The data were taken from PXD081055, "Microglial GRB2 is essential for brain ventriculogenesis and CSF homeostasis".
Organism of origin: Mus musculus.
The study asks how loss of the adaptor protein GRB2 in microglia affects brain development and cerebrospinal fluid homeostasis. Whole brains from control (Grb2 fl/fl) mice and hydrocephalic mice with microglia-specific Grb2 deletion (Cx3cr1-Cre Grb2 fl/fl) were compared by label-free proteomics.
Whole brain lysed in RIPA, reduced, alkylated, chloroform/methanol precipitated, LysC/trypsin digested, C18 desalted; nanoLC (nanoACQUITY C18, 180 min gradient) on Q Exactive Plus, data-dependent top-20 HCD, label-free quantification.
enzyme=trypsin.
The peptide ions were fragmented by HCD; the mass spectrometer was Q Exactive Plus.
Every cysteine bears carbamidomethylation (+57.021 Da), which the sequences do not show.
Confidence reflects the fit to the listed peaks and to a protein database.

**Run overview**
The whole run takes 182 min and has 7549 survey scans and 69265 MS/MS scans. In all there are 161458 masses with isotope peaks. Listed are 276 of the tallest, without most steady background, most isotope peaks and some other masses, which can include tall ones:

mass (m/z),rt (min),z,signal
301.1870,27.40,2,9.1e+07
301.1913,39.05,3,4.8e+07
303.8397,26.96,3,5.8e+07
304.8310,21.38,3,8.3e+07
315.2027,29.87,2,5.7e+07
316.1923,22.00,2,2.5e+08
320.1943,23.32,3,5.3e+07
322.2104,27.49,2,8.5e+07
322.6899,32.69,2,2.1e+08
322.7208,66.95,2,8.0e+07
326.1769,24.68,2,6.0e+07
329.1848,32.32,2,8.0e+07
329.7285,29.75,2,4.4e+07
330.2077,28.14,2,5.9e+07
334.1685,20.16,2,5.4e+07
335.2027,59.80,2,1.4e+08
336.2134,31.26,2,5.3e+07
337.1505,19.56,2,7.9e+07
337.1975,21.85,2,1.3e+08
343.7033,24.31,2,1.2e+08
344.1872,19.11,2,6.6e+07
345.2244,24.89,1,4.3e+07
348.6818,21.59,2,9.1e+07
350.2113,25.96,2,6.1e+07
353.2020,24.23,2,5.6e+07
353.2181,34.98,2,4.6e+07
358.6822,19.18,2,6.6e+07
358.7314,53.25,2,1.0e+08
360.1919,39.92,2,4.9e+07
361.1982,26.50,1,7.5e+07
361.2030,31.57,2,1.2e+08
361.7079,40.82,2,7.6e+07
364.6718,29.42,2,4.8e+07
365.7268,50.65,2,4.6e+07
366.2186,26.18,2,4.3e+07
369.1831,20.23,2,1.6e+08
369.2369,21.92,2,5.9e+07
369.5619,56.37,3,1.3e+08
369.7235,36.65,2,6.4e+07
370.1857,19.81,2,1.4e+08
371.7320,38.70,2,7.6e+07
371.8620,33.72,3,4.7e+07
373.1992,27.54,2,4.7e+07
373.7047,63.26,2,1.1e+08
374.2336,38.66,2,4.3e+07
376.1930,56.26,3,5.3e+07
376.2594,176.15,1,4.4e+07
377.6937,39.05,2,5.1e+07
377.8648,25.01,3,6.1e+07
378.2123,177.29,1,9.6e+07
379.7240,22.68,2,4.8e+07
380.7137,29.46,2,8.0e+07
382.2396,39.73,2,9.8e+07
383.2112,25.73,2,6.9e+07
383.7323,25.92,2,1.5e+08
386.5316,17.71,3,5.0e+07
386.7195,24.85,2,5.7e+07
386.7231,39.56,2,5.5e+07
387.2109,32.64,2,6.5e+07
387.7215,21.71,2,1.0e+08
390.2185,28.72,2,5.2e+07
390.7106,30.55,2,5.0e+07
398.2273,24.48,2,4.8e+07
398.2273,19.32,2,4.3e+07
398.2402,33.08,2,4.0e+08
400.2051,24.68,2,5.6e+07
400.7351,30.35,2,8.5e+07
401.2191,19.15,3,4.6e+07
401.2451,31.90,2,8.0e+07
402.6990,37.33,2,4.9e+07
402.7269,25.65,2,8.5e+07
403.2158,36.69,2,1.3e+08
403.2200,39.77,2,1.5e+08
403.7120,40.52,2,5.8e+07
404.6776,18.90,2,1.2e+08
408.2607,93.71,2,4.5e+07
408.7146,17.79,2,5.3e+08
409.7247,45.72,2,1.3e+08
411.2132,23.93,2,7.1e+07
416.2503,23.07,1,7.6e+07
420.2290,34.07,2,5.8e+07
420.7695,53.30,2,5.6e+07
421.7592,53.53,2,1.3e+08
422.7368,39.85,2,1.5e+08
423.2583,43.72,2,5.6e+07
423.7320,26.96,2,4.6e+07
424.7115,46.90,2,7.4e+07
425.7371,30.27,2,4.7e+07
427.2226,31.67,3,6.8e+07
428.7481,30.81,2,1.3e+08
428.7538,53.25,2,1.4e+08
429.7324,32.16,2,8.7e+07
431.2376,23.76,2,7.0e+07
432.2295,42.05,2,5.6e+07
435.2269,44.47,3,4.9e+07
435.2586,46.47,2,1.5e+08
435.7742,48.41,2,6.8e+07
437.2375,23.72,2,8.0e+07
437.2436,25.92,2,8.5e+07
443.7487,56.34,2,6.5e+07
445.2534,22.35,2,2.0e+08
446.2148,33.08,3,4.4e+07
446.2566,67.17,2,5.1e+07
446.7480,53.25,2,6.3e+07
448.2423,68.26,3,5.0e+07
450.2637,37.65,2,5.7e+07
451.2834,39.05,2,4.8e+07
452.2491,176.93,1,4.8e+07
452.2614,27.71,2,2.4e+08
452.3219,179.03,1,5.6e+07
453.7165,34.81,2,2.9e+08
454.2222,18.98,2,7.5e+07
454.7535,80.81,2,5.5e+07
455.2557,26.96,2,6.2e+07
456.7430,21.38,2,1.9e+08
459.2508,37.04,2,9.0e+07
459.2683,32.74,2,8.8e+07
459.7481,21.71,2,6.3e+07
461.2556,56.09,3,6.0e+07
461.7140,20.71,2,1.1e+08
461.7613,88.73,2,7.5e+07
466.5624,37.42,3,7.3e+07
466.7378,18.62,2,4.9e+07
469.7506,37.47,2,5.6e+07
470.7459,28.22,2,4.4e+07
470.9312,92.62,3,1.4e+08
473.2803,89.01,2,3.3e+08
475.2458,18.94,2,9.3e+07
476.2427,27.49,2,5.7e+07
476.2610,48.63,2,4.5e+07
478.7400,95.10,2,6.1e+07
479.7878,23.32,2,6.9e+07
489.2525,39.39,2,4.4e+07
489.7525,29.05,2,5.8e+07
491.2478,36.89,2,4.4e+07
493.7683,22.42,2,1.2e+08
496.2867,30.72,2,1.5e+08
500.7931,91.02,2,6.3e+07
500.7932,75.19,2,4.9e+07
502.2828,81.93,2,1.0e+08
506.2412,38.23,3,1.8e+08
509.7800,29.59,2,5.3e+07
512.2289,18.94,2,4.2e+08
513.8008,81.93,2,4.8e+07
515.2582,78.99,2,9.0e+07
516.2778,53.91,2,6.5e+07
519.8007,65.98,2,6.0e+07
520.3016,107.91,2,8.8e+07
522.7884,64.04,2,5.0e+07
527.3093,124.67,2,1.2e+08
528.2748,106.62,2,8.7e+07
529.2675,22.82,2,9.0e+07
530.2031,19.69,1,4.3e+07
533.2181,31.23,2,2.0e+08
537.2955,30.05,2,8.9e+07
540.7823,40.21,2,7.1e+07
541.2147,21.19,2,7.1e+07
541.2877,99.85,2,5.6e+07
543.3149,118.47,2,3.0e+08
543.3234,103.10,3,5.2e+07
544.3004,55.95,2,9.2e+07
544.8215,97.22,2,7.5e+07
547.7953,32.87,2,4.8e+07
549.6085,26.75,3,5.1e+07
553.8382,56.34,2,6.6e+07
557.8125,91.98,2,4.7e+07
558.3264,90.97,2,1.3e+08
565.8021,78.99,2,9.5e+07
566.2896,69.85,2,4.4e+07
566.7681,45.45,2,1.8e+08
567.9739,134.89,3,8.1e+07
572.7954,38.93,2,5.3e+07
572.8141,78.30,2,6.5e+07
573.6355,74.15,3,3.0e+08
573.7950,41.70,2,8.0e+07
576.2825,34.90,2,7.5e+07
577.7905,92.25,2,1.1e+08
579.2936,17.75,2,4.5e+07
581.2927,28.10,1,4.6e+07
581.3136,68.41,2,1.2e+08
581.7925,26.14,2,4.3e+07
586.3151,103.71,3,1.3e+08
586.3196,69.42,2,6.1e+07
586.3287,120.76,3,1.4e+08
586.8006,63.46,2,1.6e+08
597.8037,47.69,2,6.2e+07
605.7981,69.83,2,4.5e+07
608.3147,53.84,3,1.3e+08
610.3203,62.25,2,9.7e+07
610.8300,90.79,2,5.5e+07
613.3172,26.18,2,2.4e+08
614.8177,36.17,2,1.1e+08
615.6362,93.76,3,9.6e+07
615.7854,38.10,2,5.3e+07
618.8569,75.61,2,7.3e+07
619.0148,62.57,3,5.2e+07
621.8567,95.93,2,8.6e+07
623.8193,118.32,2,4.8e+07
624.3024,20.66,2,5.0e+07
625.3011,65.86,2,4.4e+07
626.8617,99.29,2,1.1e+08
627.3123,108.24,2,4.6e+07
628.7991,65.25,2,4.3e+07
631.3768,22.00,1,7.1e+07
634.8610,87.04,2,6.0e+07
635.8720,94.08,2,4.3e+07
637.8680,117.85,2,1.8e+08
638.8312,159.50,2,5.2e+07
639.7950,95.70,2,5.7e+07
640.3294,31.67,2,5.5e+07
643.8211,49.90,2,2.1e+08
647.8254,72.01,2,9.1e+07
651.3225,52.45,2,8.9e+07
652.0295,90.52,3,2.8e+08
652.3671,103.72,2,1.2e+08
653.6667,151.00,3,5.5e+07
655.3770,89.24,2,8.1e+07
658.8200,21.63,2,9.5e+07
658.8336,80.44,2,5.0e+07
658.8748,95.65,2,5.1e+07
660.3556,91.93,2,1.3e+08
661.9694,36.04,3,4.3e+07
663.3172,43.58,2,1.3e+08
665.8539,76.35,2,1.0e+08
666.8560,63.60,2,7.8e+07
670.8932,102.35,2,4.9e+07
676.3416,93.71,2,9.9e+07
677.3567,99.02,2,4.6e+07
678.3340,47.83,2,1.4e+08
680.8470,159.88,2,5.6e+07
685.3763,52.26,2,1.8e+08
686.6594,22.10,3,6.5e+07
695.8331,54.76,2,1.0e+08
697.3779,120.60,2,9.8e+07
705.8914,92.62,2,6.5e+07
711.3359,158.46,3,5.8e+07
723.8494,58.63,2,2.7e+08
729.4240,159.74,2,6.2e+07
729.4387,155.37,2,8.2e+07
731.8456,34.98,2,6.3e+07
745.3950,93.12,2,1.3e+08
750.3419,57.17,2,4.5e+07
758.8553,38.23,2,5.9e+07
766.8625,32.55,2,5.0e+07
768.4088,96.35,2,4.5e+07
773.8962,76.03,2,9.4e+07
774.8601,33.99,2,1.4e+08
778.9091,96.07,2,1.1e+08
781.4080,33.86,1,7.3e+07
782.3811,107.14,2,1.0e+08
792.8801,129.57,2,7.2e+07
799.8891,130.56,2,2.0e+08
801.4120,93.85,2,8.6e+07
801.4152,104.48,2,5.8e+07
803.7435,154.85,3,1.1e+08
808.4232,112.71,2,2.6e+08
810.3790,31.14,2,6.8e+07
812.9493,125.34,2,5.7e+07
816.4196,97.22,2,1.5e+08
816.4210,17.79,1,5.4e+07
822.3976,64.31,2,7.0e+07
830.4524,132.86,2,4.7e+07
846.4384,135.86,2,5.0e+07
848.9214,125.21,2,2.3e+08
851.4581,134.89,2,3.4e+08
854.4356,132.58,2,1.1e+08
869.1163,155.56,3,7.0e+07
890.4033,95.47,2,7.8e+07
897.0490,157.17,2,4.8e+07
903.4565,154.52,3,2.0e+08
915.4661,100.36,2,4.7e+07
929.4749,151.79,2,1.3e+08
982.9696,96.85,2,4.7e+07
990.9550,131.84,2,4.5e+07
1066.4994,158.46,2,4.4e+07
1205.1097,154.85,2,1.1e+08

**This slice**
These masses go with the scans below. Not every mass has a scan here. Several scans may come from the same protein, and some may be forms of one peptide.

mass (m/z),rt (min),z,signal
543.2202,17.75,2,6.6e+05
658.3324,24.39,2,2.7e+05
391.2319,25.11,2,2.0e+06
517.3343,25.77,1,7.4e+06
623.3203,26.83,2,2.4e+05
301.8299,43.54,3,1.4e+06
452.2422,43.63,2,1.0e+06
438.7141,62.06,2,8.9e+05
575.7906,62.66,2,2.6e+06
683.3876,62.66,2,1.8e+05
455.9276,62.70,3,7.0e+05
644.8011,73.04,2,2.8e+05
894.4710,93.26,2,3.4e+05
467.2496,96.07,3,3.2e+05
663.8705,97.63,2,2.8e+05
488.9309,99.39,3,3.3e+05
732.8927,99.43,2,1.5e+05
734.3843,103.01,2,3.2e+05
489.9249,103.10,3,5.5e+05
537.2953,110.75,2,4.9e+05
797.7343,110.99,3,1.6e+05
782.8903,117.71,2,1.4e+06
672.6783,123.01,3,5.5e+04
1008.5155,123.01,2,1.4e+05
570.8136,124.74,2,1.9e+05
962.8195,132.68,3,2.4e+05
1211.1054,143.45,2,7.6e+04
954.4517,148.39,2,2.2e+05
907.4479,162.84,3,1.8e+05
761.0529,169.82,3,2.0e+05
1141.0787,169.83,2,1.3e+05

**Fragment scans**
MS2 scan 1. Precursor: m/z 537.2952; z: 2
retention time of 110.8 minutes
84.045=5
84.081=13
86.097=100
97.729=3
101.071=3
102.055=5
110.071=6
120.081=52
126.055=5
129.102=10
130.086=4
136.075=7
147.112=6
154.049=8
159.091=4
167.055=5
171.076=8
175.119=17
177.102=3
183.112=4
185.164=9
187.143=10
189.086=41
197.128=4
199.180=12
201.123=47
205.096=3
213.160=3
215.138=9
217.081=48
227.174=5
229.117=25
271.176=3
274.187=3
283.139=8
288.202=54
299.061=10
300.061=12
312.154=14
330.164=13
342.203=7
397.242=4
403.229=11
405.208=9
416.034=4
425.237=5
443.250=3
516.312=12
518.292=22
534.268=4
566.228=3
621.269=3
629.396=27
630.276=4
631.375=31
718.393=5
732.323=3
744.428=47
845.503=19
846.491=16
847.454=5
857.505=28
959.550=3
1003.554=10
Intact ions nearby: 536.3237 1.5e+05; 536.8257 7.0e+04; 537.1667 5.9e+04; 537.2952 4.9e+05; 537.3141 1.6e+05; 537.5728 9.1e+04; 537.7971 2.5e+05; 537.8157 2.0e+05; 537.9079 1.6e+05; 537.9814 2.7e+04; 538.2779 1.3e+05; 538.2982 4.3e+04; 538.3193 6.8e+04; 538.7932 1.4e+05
Peptide candidates:
#1 SEIDLLDIR [85%]
#2 SELDLLDIR [10%]
From: Annexin A3 (Anxa3, O35639) (or a close relative)
Peaks accounted for, taking the likeliest candidate:
ion	m/z
immonium E-H2O	84.045
immonium L/I	86.097
immonium E	102.055
y1	175.119
a2	189.086
internal LL-CO	199.180
internal ID-CO	201.123
b2	217.081
internal LL	227.174
internal ID	229.117
y2-NH3	271.176
y2	288.202
b3-H2O	312.154
b3	330.164
internal IDL	342.203
y3	403.229
y4	516.312
y5	629.396
y6	744.428
y7	857.505

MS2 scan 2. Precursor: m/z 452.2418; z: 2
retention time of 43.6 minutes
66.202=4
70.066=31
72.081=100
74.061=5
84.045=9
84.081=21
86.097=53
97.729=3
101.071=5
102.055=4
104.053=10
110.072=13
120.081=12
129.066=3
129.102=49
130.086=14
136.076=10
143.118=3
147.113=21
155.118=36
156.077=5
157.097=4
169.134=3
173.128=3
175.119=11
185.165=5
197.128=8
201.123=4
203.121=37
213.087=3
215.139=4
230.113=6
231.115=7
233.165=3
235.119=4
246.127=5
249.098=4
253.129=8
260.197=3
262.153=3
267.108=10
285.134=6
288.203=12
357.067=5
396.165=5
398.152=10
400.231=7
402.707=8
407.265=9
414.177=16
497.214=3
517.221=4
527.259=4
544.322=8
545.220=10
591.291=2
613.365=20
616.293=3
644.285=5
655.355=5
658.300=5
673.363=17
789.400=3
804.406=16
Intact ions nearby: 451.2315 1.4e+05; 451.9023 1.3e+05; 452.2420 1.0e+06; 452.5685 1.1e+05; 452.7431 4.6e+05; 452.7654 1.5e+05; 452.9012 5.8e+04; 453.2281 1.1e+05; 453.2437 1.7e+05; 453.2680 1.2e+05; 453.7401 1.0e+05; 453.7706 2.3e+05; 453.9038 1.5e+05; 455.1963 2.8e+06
Peptide candidates:
#1 VMEHFIK [99%]
From: Endoplasmic reticulum chaperone BiP (Hspa5, P20029)
Peaks accounted for:
ion	m/z
immonium V	72.081
immonium E-H2O	84.045
immonium K-NH3	84.081
immonium L/I	86.097
immonium E	102.055
immonium M	104.053
immonium H	110.072
immonium F	120.081
y1-H2O	129.102
y1-NH3	130.086
y1	147.113
a2	203.121
b2	231.115
internal EH-H2O	249.098
y2	260.197
internal EH	267.108
internal HF	285.134
internal EHF-H2O	396.165
internal MEH	398.152
y6^2	402.707
y3	407.265
internal EHF	414.177
b4	497.214
internal EHFI	527.259
y4	544.322
internal MEHF	545.220
a5	616.293
b5	644.285
y5-H2O	655.355
y5	673.363
y6	804.406

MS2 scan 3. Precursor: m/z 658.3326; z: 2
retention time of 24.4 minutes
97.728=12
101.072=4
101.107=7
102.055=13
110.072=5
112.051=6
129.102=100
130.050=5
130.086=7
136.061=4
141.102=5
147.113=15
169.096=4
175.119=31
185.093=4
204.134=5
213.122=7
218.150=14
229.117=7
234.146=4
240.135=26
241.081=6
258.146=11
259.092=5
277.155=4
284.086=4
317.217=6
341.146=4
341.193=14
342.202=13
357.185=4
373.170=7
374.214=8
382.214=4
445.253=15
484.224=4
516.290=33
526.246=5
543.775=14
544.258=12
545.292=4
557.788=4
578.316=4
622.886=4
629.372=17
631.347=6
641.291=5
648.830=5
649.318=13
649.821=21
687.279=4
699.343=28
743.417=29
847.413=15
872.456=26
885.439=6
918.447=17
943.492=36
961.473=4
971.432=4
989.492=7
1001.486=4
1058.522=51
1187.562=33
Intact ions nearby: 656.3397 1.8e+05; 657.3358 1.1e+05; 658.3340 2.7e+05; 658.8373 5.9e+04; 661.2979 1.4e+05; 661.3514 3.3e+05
Peptide candidates:
#1 KEDAENLAAAQR [99%]
From: Brefeldin A-inhibited guanine nucleotide-exchange protein 1 (Arfgef1, G3X9K3)
Peaks accounted for:
ion	m/z
immonium Q	101.072
a1	101.107
immonium E	102.055
y1	175.119
b2-H2O	240.135
b2	258.146
y3-NH3	357.185
b3	373.170
y3	374.214
y4	445.253
y5	516.290
y6	629.372
parent-H2O^2	649.318
parent-NH3^2	649.821
y7	743.417
y8	872.456
y9	943.492
y10	1058.522
y11	1187.562

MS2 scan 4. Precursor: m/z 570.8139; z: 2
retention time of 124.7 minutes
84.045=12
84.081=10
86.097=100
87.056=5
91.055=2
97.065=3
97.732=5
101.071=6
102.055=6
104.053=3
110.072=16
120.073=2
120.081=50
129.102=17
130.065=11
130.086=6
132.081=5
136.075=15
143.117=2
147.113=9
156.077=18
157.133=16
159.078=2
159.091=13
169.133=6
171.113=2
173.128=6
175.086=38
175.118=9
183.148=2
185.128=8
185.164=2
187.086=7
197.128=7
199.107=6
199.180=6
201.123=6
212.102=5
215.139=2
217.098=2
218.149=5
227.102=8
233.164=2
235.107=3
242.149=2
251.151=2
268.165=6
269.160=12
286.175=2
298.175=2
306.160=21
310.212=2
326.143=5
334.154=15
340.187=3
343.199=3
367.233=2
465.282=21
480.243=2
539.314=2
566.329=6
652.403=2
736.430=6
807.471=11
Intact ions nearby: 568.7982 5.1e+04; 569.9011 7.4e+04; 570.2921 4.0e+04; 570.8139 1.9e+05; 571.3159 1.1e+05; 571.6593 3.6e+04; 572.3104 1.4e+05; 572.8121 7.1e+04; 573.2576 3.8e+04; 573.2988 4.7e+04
Peptide candidates:
#1 FWAGLTPVLH [99%]
From: F-box/LRR-repeat protein 16 (Fbxl16, A2RT62)
Peaks accounted for:
ion	m/z
immonium L/I	86.097
immonium H	110.072
immonium F	120.081
internal GL-CO	143.117
y1	156.077
immonium W	159.091
internal PV-CO	169.133
internal GL	171.113
internal PV	197.128
internal TP	199.107
internal LT	215.139
internal AGL	242.149
y2-H2O	251.151
y2	269.160
internal TPV	298.175
a2	306.160
internal PVL	310.212
b2	334.154
internal AGLT	343.199
y4	465.282
y5	566.329
y7	736.430
y8	807.471

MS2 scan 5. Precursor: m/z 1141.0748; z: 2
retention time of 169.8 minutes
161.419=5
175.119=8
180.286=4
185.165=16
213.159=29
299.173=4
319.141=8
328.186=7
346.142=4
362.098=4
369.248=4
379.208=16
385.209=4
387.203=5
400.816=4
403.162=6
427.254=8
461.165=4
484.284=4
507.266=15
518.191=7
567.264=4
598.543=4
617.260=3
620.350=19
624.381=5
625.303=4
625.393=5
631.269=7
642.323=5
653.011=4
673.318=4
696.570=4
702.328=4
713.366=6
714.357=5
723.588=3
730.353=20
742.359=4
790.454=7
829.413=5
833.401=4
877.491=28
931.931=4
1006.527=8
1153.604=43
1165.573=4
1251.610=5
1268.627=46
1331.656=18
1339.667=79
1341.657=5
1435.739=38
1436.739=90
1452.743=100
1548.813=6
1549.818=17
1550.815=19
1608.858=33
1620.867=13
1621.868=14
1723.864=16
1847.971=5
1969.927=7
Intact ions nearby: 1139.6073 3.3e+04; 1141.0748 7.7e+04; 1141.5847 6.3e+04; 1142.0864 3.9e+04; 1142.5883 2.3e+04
Peptide candidates:
#1 VLVDMDGVLADFESGLLQGFR [90%]
From: 5'(3')-deoxyribonucleotidase, cytosolic type (Nt5c, Q9JM14)
Peaks accounted for:
ion	m/z
y1	175.119
a2	185.165
b2	213.159
internal LQG	299.173
internal LVD	328.186
internal VDM	346.142
y3	379.208
internal DGVL	385.209
internal MDGV	403.162
b4	427.254
y4	507.266
y5	620.350
b6	673.318
b7	730.353
y7	790.454
b8	829.413
y8	877.491
y9	1006.527
y10	1153.604
y11-NH3	1251.610
y11	1268.627
y12	1339.667
y13-NH3	1435.739
y13	1452.743
y15	1608.858
y16	1723.864
y18	1969.927

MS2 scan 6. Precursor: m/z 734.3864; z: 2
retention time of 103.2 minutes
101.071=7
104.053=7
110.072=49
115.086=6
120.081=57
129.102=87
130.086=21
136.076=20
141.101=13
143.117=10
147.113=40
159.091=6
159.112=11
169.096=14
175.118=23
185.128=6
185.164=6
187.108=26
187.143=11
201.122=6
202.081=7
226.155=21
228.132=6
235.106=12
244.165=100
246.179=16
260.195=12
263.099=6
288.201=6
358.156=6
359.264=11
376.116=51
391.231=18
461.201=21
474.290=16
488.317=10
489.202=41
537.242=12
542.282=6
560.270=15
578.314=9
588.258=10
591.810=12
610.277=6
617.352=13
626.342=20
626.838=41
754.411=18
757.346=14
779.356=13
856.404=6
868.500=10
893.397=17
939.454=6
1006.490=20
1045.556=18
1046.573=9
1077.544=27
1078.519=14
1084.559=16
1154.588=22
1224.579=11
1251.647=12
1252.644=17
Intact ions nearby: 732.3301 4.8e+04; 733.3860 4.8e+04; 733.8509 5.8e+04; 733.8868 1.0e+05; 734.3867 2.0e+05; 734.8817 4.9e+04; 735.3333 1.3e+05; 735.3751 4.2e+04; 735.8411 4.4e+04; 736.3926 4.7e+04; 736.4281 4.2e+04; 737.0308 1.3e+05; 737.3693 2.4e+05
Peptide candidates:
#1 DGIHNLENIAFPK [99%]
From: Proteasome subunit beta type-2 (Psmb2, Q9R1P3)
Peaks accounted for:
ion	m/z
immonium H	110.072
immonium F	120.081
y1-H2O	129.102
y1-NH3	130.086
y1	147.113
y2-H2O	226.155
y2	244.165
y3	391.231
b5	537.242
y10^2	591.810
b7	779.356
b8	893.397
b9	1006.490
y9	1045.556
b10	1077.544
b11	1224.579

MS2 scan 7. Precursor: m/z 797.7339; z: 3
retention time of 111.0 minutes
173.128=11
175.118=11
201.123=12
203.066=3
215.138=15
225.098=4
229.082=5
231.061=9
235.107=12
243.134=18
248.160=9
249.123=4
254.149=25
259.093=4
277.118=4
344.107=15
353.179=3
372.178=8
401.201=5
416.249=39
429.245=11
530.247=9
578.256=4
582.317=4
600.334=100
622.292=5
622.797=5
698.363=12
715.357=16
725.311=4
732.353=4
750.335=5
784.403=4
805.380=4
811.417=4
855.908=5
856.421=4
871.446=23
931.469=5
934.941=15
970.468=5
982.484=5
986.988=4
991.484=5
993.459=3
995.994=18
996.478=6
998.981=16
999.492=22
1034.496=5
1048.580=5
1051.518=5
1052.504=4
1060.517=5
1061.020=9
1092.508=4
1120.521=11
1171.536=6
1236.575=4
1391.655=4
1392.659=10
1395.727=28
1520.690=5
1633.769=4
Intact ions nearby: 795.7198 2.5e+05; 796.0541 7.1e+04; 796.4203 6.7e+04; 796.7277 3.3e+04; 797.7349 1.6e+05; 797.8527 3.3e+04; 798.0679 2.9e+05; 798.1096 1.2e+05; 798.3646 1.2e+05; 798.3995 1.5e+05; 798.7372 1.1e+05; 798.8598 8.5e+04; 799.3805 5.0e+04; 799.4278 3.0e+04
Peptide candidates:
#1 ASLEEIESHPWLQGVDPSPATK [90%]
From: SNF-related serine/threonine-protein kinase (Snrk, Q8VDU5)
Peaks accounted for:
ion	m/z
internal SL-CO	173.128
internal SL	201.123
internal LE-CO	215.138
internal SH	225.098
internal LE	243.134
y2	248.160
b3-H2O	254.149
internal EE	259.093
internal PSPA	353.179
internal LEE	372.178
b4	401.201
y4	416.249
b5	530.247
y6-H2O	582.317
y6	600.334
y13^2	698.363
y7	715.357
y9	871.446
y17^2	931.469
y10-NH3	982.484
y18-H2O^2	986.988
y18^2	995.994
b9	996.478
y10	999.492
y19-H2O^2	1051.518
y19^2	1060.517
y19^2 isotope	1061.020
b12	1392.659
y13	1395.727

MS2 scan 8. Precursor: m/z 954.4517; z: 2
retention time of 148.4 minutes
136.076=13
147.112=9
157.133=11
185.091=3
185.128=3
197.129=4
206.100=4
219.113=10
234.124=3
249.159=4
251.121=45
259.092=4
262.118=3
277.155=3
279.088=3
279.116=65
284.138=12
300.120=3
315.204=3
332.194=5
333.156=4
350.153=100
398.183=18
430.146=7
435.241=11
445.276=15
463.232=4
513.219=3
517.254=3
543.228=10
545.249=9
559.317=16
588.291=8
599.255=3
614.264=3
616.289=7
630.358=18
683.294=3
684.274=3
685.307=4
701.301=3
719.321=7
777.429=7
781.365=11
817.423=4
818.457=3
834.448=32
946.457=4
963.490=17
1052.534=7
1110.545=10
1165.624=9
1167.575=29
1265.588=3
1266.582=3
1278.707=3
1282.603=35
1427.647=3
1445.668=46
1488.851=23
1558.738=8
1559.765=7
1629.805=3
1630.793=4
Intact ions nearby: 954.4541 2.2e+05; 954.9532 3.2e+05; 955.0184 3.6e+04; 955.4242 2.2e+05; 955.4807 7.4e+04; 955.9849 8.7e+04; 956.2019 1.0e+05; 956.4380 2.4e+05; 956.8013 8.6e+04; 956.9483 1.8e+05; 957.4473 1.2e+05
Peptide candidates:
#1 MFAIYDGFEGFANGQIK [99%]
From: ATP-dependent 6-phosphofructokinase, platelet type (Pfkp, Q9WUA3)
Peaks accounted for:
ion	m/z
immonium Y	136.076
y1	147.112
internal AI-CO	157.133
internal AI	185.128
internal FA	219.113
internal IY-CO	249.159
a2	251.121
internal IY	277.155
b2	279.116
internal FAI	332.194
internal FAN	333.156
b3	350.153
a4	435.241
y4	445.276
b4	463.232
y5	559.317
y6	630.358
y7	777.429
y8-NH3	817.423
y8	834.448
y9-NH3	946.457
y9	963.490
y10	1110.545
y11	1167.575
y12-NH3	1265.588
y12-NH3 isotope	1266.582
y12	1282.603
y13-H2O	1427.647
y13	1445.668
y14	1558.738
y15	1629.805

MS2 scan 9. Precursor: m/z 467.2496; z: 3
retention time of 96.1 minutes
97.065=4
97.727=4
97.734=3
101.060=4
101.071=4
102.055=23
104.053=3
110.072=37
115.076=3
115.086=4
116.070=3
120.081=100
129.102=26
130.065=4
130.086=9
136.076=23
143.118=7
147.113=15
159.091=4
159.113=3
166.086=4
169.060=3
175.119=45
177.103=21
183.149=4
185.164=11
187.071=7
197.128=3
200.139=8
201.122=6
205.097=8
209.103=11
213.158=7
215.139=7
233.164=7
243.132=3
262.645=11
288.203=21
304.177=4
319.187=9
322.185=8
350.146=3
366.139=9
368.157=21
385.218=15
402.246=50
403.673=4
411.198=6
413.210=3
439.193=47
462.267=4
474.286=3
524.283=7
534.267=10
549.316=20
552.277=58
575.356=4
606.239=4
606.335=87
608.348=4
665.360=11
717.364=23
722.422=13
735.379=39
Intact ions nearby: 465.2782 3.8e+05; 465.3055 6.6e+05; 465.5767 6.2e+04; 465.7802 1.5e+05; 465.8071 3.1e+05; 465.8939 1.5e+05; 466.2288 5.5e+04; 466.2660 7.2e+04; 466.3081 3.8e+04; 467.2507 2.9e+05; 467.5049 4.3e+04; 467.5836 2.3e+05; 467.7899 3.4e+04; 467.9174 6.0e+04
Peptide candidates:
#1 TEHALLEGFNIR [99%]
From: Vacuolar protein sorting-associated protein 33B (Vps33b, P59016)
Peaks accounted for:
ion	m/z
immonium E	102.055
immonium H	110.072
immonium F	120.081
internal EG-H2O	169.060
y1	175.119
internal GF-CO	177.103
internal EG	187.071
internal GF	205.097
internal HA	209.103
internal LE-CO	215.139
internal LE	243.132
y2	288.203
internal HAL	322.185
b3-H2O	350.146
b3	368.157
y3-NH3	385.218
y3	402.246
a4	411.198
b4	439.193
a5	524.283
b5-H2O	534.267
y4	549.316
b5	552.277
y5	606.335
b6	665.360
y6-H2O	717.364
y6	735.379

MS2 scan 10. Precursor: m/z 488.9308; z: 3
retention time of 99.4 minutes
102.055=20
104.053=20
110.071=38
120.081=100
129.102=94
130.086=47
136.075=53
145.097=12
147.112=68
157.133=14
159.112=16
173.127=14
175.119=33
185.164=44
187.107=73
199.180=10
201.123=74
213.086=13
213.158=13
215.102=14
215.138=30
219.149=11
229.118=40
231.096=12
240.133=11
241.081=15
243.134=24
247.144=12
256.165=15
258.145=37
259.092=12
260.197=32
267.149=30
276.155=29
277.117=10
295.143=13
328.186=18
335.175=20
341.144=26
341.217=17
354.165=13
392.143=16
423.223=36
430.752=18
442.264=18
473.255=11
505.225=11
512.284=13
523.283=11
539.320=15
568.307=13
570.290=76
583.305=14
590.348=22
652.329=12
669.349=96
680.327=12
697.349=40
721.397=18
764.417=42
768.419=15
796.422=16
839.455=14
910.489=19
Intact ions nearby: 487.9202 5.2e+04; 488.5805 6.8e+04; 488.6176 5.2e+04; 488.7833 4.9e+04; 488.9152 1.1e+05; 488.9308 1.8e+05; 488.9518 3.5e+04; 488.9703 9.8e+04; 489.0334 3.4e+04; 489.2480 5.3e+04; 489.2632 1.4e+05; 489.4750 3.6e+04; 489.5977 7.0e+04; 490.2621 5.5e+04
Peptide candidates:
#1 DLKPENVVFFEK [99%]
From: SNF-related serine/threonine-protein kinase (Snrk, Q8VDU5)
Peaks accounted for:
ion	m/z
immonium E	102.055
immonium F	120.081
y1-H2O	129.102
y1-NH3	130.086
y1	147.112
a2	201.123
internal VF-CO	219.149
b2	229.118
internal VF	247.144
y2-H2O	258.145
internal FF-CO	267.149
y2	276.155
internal FE	277.117
internal FF	295.143
internal PEN	341.144
y3	423.223
y4	570.290
b5	583.305
y5-NH3	652.329
b6-NH3	680.327
b6	697.349
y6	768.419
b7	796.422

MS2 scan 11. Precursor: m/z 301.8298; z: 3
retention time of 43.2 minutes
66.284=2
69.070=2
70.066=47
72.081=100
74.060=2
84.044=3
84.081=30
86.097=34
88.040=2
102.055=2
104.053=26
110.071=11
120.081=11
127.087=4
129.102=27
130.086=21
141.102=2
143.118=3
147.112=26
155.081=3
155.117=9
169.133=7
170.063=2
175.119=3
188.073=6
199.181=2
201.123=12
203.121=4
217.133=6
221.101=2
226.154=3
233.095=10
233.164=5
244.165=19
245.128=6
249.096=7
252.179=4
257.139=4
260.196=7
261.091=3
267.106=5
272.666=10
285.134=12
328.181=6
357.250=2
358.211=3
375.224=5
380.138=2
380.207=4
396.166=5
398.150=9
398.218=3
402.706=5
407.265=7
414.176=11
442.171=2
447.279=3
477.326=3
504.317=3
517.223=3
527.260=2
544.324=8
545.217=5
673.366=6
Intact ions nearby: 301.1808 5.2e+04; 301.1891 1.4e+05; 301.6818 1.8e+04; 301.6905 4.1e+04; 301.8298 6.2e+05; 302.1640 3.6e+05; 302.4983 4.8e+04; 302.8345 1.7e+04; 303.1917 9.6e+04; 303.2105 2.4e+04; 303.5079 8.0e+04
The same neutral mass as scan 2, at another charge and at about the same time. Recurring here: scan 2's y1, y2, y3, y4, y5 and y6^2.
Peptide candidates:
#1 VMEHFIK [99%]
From: Endoplasmic reticulum chaperone BiP (Hspa5, P20029)
Peaks accounted for:
ion	m/z
immonium V	72.081
y1^2	74.060
immonium E-H2O	84.044
immonium K-NH3	84.081
immonium L/I	86.097
immonium E	102.055
immonium M	104.053
immonium H	110.071
immonium F	120.081
y1-H2O	129.102
y1-NH3	130.086
y1	147.112
a2	203.121
internal ME-CO	233.095
internal EH-H2O	249.096
internal HF-CO	257.139
y2	260.196
internal ME	261.091
internal EH	267.106
y4^2	272.666
internal HF	285.134
y5-H2O^2	328.181
internal MEH-H2O	380.138
internal EHF-H2O	396.166
internal MEH	398.150
internal HFI	398.218
y6^2	402.706
y3	407.265
internal EHF	414.176
internal EHFI	527.260
y4	544.324
internal MEHF	545.217
y5	673.366

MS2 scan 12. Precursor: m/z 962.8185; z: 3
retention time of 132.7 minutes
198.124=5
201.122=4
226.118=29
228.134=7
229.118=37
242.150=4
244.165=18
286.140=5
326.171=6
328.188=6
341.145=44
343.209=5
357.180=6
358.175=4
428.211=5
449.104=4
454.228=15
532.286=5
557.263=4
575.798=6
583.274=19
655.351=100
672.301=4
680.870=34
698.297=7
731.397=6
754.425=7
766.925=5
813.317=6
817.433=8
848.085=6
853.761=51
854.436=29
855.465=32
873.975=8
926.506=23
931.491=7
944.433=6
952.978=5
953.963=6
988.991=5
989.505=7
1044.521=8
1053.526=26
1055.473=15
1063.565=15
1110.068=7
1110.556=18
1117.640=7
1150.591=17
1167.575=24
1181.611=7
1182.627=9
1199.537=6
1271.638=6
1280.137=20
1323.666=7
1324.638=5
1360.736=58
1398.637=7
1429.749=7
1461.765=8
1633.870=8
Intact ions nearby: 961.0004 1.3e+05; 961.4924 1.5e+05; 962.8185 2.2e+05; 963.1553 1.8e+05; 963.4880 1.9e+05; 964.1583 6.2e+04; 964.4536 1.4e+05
Peptide candidates:
#1 IDVPQDLEDDLTATPLSHATVPQSPAR [99%]
From: SNF-related serine/threonine-protein kinase (Snrk, Q8VDU5)
Peaks accounted for:
ion	m/z
internal PQ-CO	198.124
a2	201.122
internal PQ	226.118
b2	229.118
b3	328.188
internal PQD	341.145
y3	343.209
internal PQDL	454.228
y10^2	532.286
y11^2	575.798
internal PQDLE	583.274
y6	655.351
y13^2	680.870
internal PQDLED	698.297
y14^2	731.397
y7	754.425
y15^2	766.925
y16^2	817.433
y24^3	853.761
y8	855.465
y17^2	873.975
y9	926.506
y18^2	931.491
y19^2	988.991
y20-H2O^2	1044.521
y20^2	1053.526
y10	1063.565
y21^2	1110.068
y11	1150.591
y22^2	1167.575
y24-NH3^2	1271.638
y24^2	1280.137
y13	1360.736
y14	1461.765
y16	1633.870

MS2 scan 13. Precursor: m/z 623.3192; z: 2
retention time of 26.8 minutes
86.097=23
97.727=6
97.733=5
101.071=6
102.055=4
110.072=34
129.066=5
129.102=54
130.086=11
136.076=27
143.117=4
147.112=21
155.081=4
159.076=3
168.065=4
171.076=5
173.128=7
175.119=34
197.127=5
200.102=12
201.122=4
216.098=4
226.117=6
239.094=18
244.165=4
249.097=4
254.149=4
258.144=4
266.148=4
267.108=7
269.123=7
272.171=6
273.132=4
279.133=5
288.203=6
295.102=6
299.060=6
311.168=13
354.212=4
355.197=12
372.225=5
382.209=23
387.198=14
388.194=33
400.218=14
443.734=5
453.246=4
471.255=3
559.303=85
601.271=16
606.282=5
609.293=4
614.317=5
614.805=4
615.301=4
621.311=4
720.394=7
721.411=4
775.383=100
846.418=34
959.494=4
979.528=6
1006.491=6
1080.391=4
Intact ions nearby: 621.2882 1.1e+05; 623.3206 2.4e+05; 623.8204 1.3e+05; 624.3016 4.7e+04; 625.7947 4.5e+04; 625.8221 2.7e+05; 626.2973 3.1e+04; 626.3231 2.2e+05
Peptide candidates:
#1 AGASLAPGPHPDR [99%]
From: MAP7 domain-containing protein 1 (Map7d1, A2AJI0)
Peaks accounted for:
ion	m/z
immonium L/I	86.097
a2	101.071
immonium H	110.072
b2	129.066
internal PG	155.081
internal AS	159.076
internal SL-CO	173.128
y1	175.119
b3	200.102
internal SL	201.122
internal GAS	216.098
internal APG	226.117
b4-H2O	269.123
a5	372.225
b5-H2O	382.209
y3	387.198
y7^2	388.194
b5	400.218
b6-H2O	453.246
b6	471.255
internal PGPHPD	601.271
parent-H2O^2	614.317
parent-NH3^2	614.805
parent-NH3^2 isotope	615.301
y5	621.311
y7	775.383
y8	846.418

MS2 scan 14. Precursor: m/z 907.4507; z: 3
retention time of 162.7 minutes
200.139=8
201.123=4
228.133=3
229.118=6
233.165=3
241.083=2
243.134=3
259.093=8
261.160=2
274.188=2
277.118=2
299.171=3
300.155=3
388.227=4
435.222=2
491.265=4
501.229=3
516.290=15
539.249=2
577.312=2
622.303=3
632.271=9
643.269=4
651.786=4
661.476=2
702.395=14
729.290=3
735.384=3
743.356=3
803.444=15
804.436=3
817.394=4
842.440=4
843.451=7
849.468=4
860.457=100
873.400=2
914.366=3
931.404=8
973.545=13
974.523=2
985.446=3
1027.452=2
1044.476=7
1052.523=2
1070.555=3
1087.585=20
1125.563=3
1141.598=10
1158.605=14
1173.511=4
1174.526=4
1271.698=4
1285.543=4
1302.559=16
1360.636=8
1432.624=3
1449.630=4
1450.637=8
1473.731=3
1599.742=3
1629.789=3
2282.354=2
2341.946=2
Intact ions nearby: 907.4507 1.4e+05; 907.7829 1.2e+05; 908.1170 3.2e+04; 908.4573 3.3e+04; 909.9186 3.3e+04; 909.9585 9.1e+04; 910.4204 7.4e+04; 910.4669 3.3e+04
Peptide candidates:
#1 MGSENLNGQLEEFLANIGTSVQNVR [99%]
From: DCC-interacting protein 13-alpha (Appl1, Q8K3H0)
Peaks accounted for:
ion	m/z
internal NL-CO	200.139
internal NL	228.133
internal FL-CO	233.165
internal EE-H2O	241.083
internal LE	243.134
internal EE	259.093
internal FL	261.160
y2	274.188
internal EF	277.118
internal GQL	299.171
y3	388.227
y4	516.290
b6	632.271
y6	702.395
b7-NH3	729.290
y7	803.444
y8-H2O	842.440
y8	860.457
b9-NH3	914.366
b9	931.404
y9	973.545
b10-NH3	1027.452
b10	1044.476
y10-NH3	1070.555
y10	1087.585
y11-NH3	1141.598
y11	1158.605
b11	1173.511
y12	1271.698
b12-NH3	1285.543
b12	1302.559
b13-NH3	1432.624
b13	1449.630

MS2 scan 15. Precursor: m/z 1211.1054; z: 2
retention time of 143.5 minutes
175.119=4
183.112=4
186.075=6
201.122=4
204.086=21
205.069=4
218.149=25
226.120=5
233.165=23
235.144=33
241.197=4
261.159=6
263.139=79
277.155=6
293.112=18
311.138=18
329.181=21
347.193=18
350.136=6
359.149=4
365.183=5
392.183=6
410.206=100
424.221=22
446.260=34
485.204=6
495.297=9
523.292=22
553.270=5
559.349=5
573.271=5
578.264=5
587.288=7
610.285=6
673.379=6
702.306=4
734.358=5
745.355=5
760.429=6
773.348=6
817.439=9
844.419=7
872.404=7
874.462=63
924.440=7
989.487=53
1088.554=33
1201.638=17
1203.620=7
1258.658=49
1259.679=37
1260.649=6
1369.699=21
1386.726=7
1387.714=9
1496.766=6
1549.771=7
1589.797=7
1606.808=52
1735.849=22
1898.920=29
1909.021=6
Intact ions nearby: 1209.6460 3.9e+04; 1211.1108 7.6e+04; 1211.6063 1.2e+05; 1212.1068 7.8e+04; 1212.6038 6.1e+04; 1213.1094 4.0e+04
Peptide candidates:
#1 VYFIYEGYQGLVDGGSNIVEAK [99%]
From: ATP-dependent 6-phosphofructokinase, platelet type (Pfkp, Q9WUA3)
Peaks accounted for:
ion	m/z
y2-NH3	201.122
y2	218.149
internal FI-CO	233.165
a2	235.144
internal FI	261.159
b2	263.139
internal IY	277.155
internal YE	293.112
internal YF	311.138
y3-H2O	329.181
y3	347.193
internal YEG	350.136
b3	410.206
internal YFI	424.221
y4	446.260
a4	495.297
b4	523.292
y5	559.349
internal YFIY	587.288
y6	673.379
y8	817.439
y9	874.462
y10	989.487
y11	1088.554
y12	1201.638
y13	1258.658
y14-NH3	1369.699
y14	1386.726
y15	1549.771
y16-NH3	1589.797
y16	1606.808
y17	1735.849
y18	1898.920

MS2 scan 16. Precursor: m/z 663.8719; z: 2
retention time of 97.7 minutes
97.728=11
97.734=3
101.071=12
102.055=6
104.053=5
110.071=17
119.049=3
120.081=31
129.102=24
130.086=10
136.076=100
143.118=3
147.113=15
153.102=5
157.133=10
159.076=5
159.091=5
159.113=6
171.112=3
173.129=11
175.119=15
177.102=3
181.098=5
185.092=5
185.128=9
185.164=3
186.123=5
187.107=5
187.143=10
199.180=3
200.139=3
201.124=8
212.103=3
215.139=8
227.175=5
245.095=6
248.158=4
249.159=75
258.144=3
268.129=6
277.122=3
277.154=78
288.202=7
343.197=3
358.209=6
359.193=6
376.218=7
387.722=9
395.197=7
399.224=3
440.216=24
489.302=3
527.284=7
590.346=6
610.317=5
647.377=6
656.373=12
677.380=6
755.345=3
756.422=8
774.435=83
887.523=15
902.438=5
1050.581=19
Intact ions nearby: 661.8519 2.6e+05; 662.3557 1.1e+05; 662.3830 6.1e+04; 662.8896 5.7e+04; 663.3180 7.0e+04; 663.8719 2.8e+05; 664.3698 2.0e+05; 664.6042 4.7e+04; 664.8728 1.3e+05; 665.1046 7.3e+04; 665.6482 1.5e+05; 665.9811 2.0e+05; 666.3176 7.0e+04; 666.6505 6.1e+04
Peptide candidates:
#1 YLYLPSTLQTK [99%]
From: Monocyte to macrophage differentiation factor 2 (Mmd2, Q8R189)
Peaks accounted for:
ion	m/z
immonium Q	101.071
y1-H2O	129.102
y1-NH3	130.086
immonium Y	136.076
y1	147.113
internal PS	185.092
internal TL-CO	187.143
internal TL	215.139
y2	248.158
a2	249.159
b2	277.154
internal TLQ	343.197
y3-H2O	358.209
y3-NH3	359.193
y3	376.218
y7^2	387.722
internal LPST	399.224
b3	440.216
y4	489.302
internal PSTLQ	527.284
y5	590.346
y6	677.380
y7-H2O	756.422
y7	774.435
y8	887.523
y9	1050.581

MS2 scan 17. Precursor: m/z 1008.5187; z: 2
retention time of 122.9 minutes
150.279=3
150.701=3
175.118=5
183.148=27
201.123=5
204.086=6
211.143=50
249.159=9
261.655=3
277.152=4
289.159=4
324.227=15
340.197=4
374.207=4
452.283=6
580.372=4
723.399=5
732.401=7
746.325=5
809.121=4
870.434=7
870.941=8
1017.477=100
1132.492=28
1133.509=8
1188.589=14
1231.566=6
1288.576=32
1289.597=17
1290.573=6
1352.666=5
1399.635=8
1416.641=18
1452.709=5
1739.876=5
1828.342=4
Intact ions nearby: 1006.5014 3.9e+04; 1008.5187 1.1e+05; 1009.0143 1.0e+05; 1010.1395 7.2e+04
Peptide candidates:
#1 YIPLIQGVDPCLQTENR [99%]
From: Disco interacting protein 2 homolog A (Dip2a, D3Z7D3)
Peaks accounted for:
ion	m/z
y1	175.118
internal IP-CO	183.148
internal IP	211.143
a2	249.159
b2	277.152
y2	289.159
internal IPL	324.227
b3	374.207
internal PLIQ	452.283
y15^2	870.434
y15^2 isotope	870.941
y8	1017.477
y9	1132.492
y10	1231.566
y11	1288.576
b12-NH3	1352.666
y12-NH3	1399.635
y12	1416.641
y15	1739.876

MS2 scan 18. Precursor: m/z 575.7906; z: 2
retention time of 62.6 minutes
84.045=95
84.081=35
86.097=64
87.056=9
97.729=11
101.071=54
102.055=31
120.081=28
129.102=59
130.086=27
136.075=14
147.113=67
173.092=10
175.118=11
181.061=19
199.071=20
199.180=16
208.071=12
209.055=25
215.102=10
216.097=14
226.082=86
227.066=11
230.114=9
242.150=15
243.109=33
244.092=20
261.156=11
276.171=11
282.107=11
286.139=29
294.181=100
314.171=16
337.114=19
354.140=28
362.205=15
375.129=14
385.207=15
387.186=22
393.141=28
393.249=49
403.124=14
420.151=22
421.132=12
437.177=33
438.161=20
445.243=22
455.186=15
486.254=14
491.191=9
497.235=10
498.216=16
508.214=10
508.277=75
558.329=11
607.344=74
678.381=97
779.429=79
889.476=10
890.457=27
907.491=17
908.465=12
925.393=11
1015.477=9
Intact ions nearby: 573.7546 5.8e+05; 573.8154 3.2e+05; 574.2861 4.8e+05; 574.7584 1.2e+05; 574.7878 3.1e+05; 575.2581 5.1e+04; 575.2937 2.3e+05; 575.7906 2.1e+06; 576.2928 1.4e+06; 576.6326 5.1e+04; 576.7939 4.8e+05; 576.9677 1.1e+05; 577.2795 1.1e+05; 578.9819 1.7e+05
Peptide candidates:
#1 ENQTAVDVFK [99%]
From: GTP-binding protein Rheb (Rheb, Q921J2)
Peaks accounted for:
ion	m/z
immonium E-H2O	84.045
immonium K-NH3	84.081
immonium N	87.056
immonium Q	101.071
a1	102.055
immonium F	120.081
y1-H2O	129.102
y1-NH3	130.086
y1	147.113
internal TA	173.092
internal VD	215.102
a2	216.097
b2-H2O	226.082
b2-NH3	227.066
internal QT	230.114
internal NQ	243.109
b2	244.092
y2-H2O	276.171
internal AVD	286.139
y2	294.181
internal VDV	314.171
b3-H2O	354.140
internal AVDV	385.207
internal TAVD	387.186
y3	393.249
y8-H2O^2	445.243
b4-H2O	455.186
y4	508.277
y5	607.344
y6	678.381
y7	779.429
y8-H2O	889.476
y8-NH3	890.457
y8	907.491

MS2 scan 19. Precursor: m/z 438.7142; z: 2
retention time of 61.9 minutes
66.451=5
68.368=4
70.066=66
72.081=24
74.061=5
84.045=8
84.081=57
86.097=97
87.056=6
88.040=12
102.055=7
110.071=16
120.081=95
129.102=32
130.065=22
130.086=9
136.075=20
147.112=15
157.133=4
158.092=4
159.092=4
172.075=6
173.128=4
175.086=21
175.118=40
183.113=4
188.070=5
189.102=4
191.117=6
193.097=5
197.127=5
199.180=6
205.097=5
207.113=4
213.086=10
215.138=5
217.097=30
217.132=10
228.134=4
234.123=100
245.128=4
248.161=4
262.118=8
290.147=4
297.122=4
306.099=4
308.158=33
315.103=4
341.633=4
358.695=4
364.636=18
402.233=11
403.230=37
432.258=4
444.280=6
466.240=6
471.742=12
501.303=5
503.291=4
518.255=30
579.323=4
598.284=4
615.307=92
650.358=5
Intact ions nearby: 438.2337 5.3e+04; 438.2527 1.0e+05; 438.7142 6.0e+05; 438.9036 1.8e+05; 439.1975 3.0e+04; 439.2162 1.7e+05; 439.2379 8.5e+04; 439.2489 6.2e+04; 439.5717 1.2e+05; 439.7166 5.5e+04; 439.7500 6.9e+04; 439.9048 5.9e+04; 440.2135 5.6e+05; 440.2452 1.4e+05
Peptide candidates:
#1 NFPDLDR [99%]
From: Carboxypeptidase E (Cpe, Q00493)
Peaks accounted for:
ion	m/z
immonium P	70.066
immonium L/I	86.097
a1	87.056
immonium D	88.040
immonium F	120.081
y1-NH3	158.092
y1	175.118
internal PD	213.086
internal FP-CO	217.132
a2	234.123
internal FP	245.128
b2	262.118
y2	290.147
y5^2	308.158
y3	403.230
y4	518.255
y5-NH3	598.284
y5	615.307

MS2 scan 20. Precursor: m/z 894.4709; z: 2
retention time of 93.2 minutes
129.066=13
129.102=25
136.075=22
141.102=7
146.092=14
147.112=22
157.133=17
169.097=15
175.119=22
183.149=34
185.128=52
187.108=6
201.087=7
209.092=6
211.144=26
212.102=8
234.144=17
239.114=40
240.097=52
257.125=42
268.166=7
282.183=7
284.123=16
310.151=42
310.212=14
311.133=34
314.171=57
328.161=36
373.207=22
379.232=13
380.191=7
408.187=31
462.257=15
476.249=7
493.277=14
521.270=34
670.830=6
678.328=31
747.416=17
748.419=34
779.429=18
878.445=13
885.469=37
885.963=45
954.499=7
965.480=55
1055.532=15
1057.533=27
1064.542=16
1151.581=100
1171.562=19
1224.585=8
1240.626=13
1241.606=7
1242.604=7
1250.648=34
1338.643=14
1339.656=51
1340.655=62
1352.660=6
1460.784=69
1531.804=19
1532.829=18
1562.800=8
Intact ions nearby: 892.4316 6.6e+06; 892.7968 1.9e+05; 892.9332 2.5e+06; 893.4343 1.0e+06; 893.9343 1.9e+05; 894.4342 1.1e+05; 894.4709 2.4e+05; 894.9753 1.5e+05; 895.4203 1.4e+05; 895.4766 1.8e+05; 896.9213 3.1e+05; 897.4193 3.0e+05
Peptide candidates:
#1 QQAPLVSVSTVSEEVSK [99%]
From: Brefeldin A-inhibited guanine nucleotide-exchange protein 1 (Arfgef1, G3X9K3)
Peaks accounted for:
ion	m/z
y1-H2O	129.102
internal AP-CO	141.102
y1	147.112
internal AP	169.097
internal PL-CO	183.149
internal VS	187.108
internal PL	211.144
y2	234.144
b2-H2O	239.114
b2-NH3	240.097
b2	257.125
internal APL	282.183
b3-H2O	310.151
internal PLV	310.212
b3-NH3	311.133
b3	328.161
internal VSVS	373.207
b4-NH3	408.187
y4	462.257
b5-NH3	521.270
y6	678.328
y8	878.445
parent-H2O^2	885.469
parent-NH3^2	885.963
y9	965.480
y10	1064.542
y11	1151.581
y12	1250.648
y14	1460.784
y15	1531.804

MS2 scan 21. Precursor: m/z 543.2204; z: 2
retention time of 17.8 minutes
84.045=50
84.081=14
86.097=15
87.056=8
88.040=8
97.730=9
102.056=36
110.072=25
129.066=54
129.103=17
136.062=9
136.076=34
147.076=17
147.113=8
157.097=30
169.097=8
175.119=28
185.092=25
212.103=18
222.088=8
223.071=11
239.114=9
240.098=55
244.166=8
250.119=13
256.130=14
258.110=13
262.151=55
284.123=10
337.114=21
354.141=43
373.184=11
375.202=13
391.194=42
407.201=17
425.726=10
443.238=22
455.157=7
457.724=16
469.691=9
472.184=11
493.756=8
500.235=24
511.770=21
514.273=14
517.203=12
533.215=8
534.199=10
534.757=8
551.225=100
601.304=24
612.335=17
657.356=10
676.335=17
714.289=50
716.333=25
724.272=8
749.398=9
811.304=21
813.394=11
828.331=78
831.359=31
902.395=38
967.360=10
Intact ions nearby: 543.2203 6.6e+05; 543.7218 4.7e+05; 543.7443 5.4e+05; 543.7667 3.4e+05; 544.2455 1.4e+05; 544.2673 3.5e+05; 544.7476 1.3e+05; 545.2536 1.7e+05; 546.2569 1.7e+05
Peptide candidates:
#1 EQNYCESR [99%]
From: Golgi to ER traffic protein 4 homolog (Get4, Q9D1H7)
Peaks accounted for:
ion	m/z
immonium E-H2O	84.045
immonium N	87.056
a1	102.056
immonium Y	136.076
y1	175.119
b2-H2O	240.098
b2	258.110
y2	262.151
b3-H2O	354.141
y3-H2O	373.184
y3	391.194
y7-H2O^2	469.691
b4-H2O	517.203
y4-H2O	533.215
y4-NH3	534.199
y4	551.225
y5	714.289
y6-NH3	811.304
y6	828.331

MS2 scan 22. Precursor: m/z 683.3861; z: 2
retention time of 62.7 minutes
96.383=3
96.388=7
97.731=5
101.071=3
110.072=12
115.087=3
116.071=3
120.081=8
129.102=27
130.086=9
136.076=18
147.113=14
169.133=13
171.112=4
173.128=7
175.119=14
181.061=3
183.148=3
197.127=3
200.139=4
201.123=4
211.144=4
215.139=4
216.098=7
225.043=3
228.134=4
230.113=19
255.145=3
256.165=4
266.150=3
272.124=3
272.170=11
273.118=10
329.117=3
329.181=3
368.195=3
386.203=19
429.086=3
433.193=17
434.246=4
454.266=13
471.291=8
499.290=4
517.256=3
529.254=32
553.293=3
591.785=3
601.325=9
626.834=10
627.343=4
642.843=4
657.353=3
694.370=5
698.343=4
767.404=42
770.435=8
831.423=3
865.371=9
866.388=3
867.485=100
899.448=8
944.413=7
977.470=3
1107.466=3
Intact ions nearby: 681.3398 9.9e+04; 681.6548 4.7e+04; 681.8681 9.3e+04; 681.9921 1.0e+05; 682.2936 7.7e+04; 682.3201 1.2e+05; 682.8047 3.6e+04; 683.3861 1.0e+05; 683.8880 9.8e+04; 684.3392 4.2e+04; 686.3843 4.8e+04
Peptide candidates:
#1 IGTNLPLKPCPR [99%]
From: Mitochondrial fission regulator 1-like (Mtfr1l, Q9CWE0)
Peaks accounted for:
ion	m/z
b2	171.112
y1	175.119
y2-NH3	255.145
y2	272.170
internal GTN	273.118
internal TNL	329.181
b4-H2O	368.195
b4	386.203
y7^2	434.246
a5	471.291
b5	499.290
y4	529.254
y5	657.353
y6	770.435
y7	867.485

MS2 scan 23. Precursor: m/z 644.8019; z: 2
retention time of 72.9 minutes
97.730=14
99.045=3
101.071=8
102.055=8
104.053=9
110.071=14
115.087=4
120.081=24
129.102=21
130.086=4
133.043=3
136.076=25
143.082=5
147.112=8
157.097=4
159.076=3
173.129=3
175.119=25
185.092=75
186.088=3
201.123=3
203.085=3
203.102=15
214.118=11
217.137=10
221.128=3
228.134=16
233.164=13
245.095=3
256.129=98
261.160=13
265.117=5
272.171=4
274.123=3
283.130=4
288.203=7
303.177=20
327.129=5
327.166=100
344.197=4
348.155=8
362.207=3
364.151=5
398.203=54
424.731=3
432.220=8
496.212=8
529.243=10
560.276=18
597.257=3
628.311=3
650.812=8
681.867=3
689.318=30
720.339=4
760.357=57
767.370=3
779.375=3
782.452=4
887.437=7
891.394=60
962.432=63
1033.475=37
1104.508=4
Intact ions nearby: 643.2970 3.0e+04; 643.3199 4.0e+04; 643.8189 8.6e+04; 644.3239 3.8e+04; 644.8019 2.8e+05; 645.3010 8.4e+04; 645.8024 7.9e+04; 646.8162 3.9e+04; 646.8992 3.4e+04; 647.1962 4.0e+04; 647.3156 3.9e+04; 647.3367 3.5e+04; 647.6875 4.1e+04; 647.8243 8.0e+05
Peptide candidates:
#1 [Acetyl]-AAAAAMAEQEGAR [99%]
From: Golgi to ER traffic protein 4 homolog (Get4, Q9D1H7)
Peaks accounted for:
ion	m/z
immonium Q	101.071
immonium E	102.055
immonium M	104.053
internal AA-CO	115.087
internal AA	143.082
a2	157.097
y1	175.119
b2	185.092
internal AM	203.085
internal AAA	214.118
a3	228.134
b3	256.129
internal AAM	274.123
y3	303.177
b4	327.166
b5	398.203
y4	432.220
b6	529.243
y5	560.276
y6	689.318
y7	760.357
y8	891.394
y9	962.432
y10	1033.475
y11	1104.508

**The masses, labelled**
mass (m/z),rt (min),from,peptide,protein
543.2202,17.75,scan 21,EQNYCESR,Get4
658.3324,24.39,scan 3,KEDAENLAAAQR,Arfgef1
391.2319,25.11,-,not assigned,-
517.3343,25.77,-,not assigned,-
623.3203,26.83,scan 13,AGASLAPGPHPDR,Map7d1
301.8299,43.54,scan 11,VMEHFIK,Hspa5
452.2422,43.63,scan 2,VMEHFIK,Hspa5
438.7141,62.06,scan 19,NFPDLDR,Cpe
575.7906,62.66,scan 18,ENQTAVDVFK,Rheb
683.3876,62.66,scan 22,IGTNLPLKPCPR,Mtfr1l
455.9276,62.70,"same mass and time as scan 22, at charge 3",IGTNLPLKPCPR,Mtfr1l
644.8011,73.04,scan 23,[Acetyl]-AAAAAMAEQEGAR,Get4
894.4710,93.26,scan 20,QQAPLVSVSTVSEEVSK,Arfgef1
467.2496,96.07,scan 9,TEHALLEGFNIR,Vps33b
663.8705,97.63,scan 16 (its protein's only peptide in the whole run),YLYLPSTLQTK,Mmd2 (rests on one peptide)
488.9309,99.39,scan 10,DLKPENVVFFEK,Snrk
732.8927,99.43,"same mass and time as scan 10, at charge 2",DLKPENVVFFEK,Snrk
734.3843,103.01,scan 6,DGIHNLENIAFPK,Psmb2
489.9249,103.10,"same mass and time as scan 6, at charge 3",DGIHNLENIAFPK,Psmb2
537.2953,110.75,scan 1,SEIDLLDIR,Anxa3 (or a close relative)
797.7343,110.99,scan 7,ASLEEIESHPWLQGVDPSPATK,Snrk
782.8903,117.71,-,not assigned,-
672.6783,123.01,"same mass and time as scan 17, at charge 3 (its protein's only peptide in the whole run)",YIPLIQGVDPCLQTENR,Dip2a (rests on one peptide)
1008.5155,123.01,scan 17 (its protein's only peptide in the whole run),YIPLIQGVDPCLQTENR,Dip2a (rests on one peptide)
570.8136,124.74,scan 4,FWAGLTPVLH,Fbxl16
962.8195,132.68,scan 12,IDVPQDLEDDLTATPLSHATVPQSPAR,Snrk
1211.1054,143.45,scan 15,VYFIYEGYQGLVDGGSNIVEAK,Pfkp
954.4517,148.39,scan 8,MFAIYDGFEGFANGQIK,Pfkp
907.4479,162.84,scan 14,MGSENLNGQLEEFLANIGTSVQNVR,Appl1
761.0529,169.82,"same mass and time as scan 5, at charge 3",VLVDMDGVLADFESGLLQGFR,Nt5c
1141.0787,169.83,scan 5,VLVDMDGVLADFESGLLQGFR,Nt5c

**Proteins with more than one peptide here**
- Scans 3 and 20: 2 peptides of Brefeldin A-inhibited guanine nucleotide-exchange protein 1 (Arfgef1, G3X9K3). These scans cover residues 1582-1598 and 1640-1651 of its 1846 residues.
- Scans 7, 10 and 12: 3 peptides of SNF-related serine/threonine-protein kinase (Snrk, Q8VDU5). These scans cover residues 139-150, 258-279 and 367-393 of its 748 residues.
- Scans 8 and 15: 2 peptides of ATP-dependent 6-phosphofructokinase, platelet type (Pfkp, Q9WUA3). These scans cover residues 56-77 and 442-458 of its 784 residues.
- Scans 21 and 23: 2 peptides of Golgi to ER traffic protein 4 homolog (Get4, Q9D1H7). These scans cover residues 2-14 and 156-163 of its 327 residues.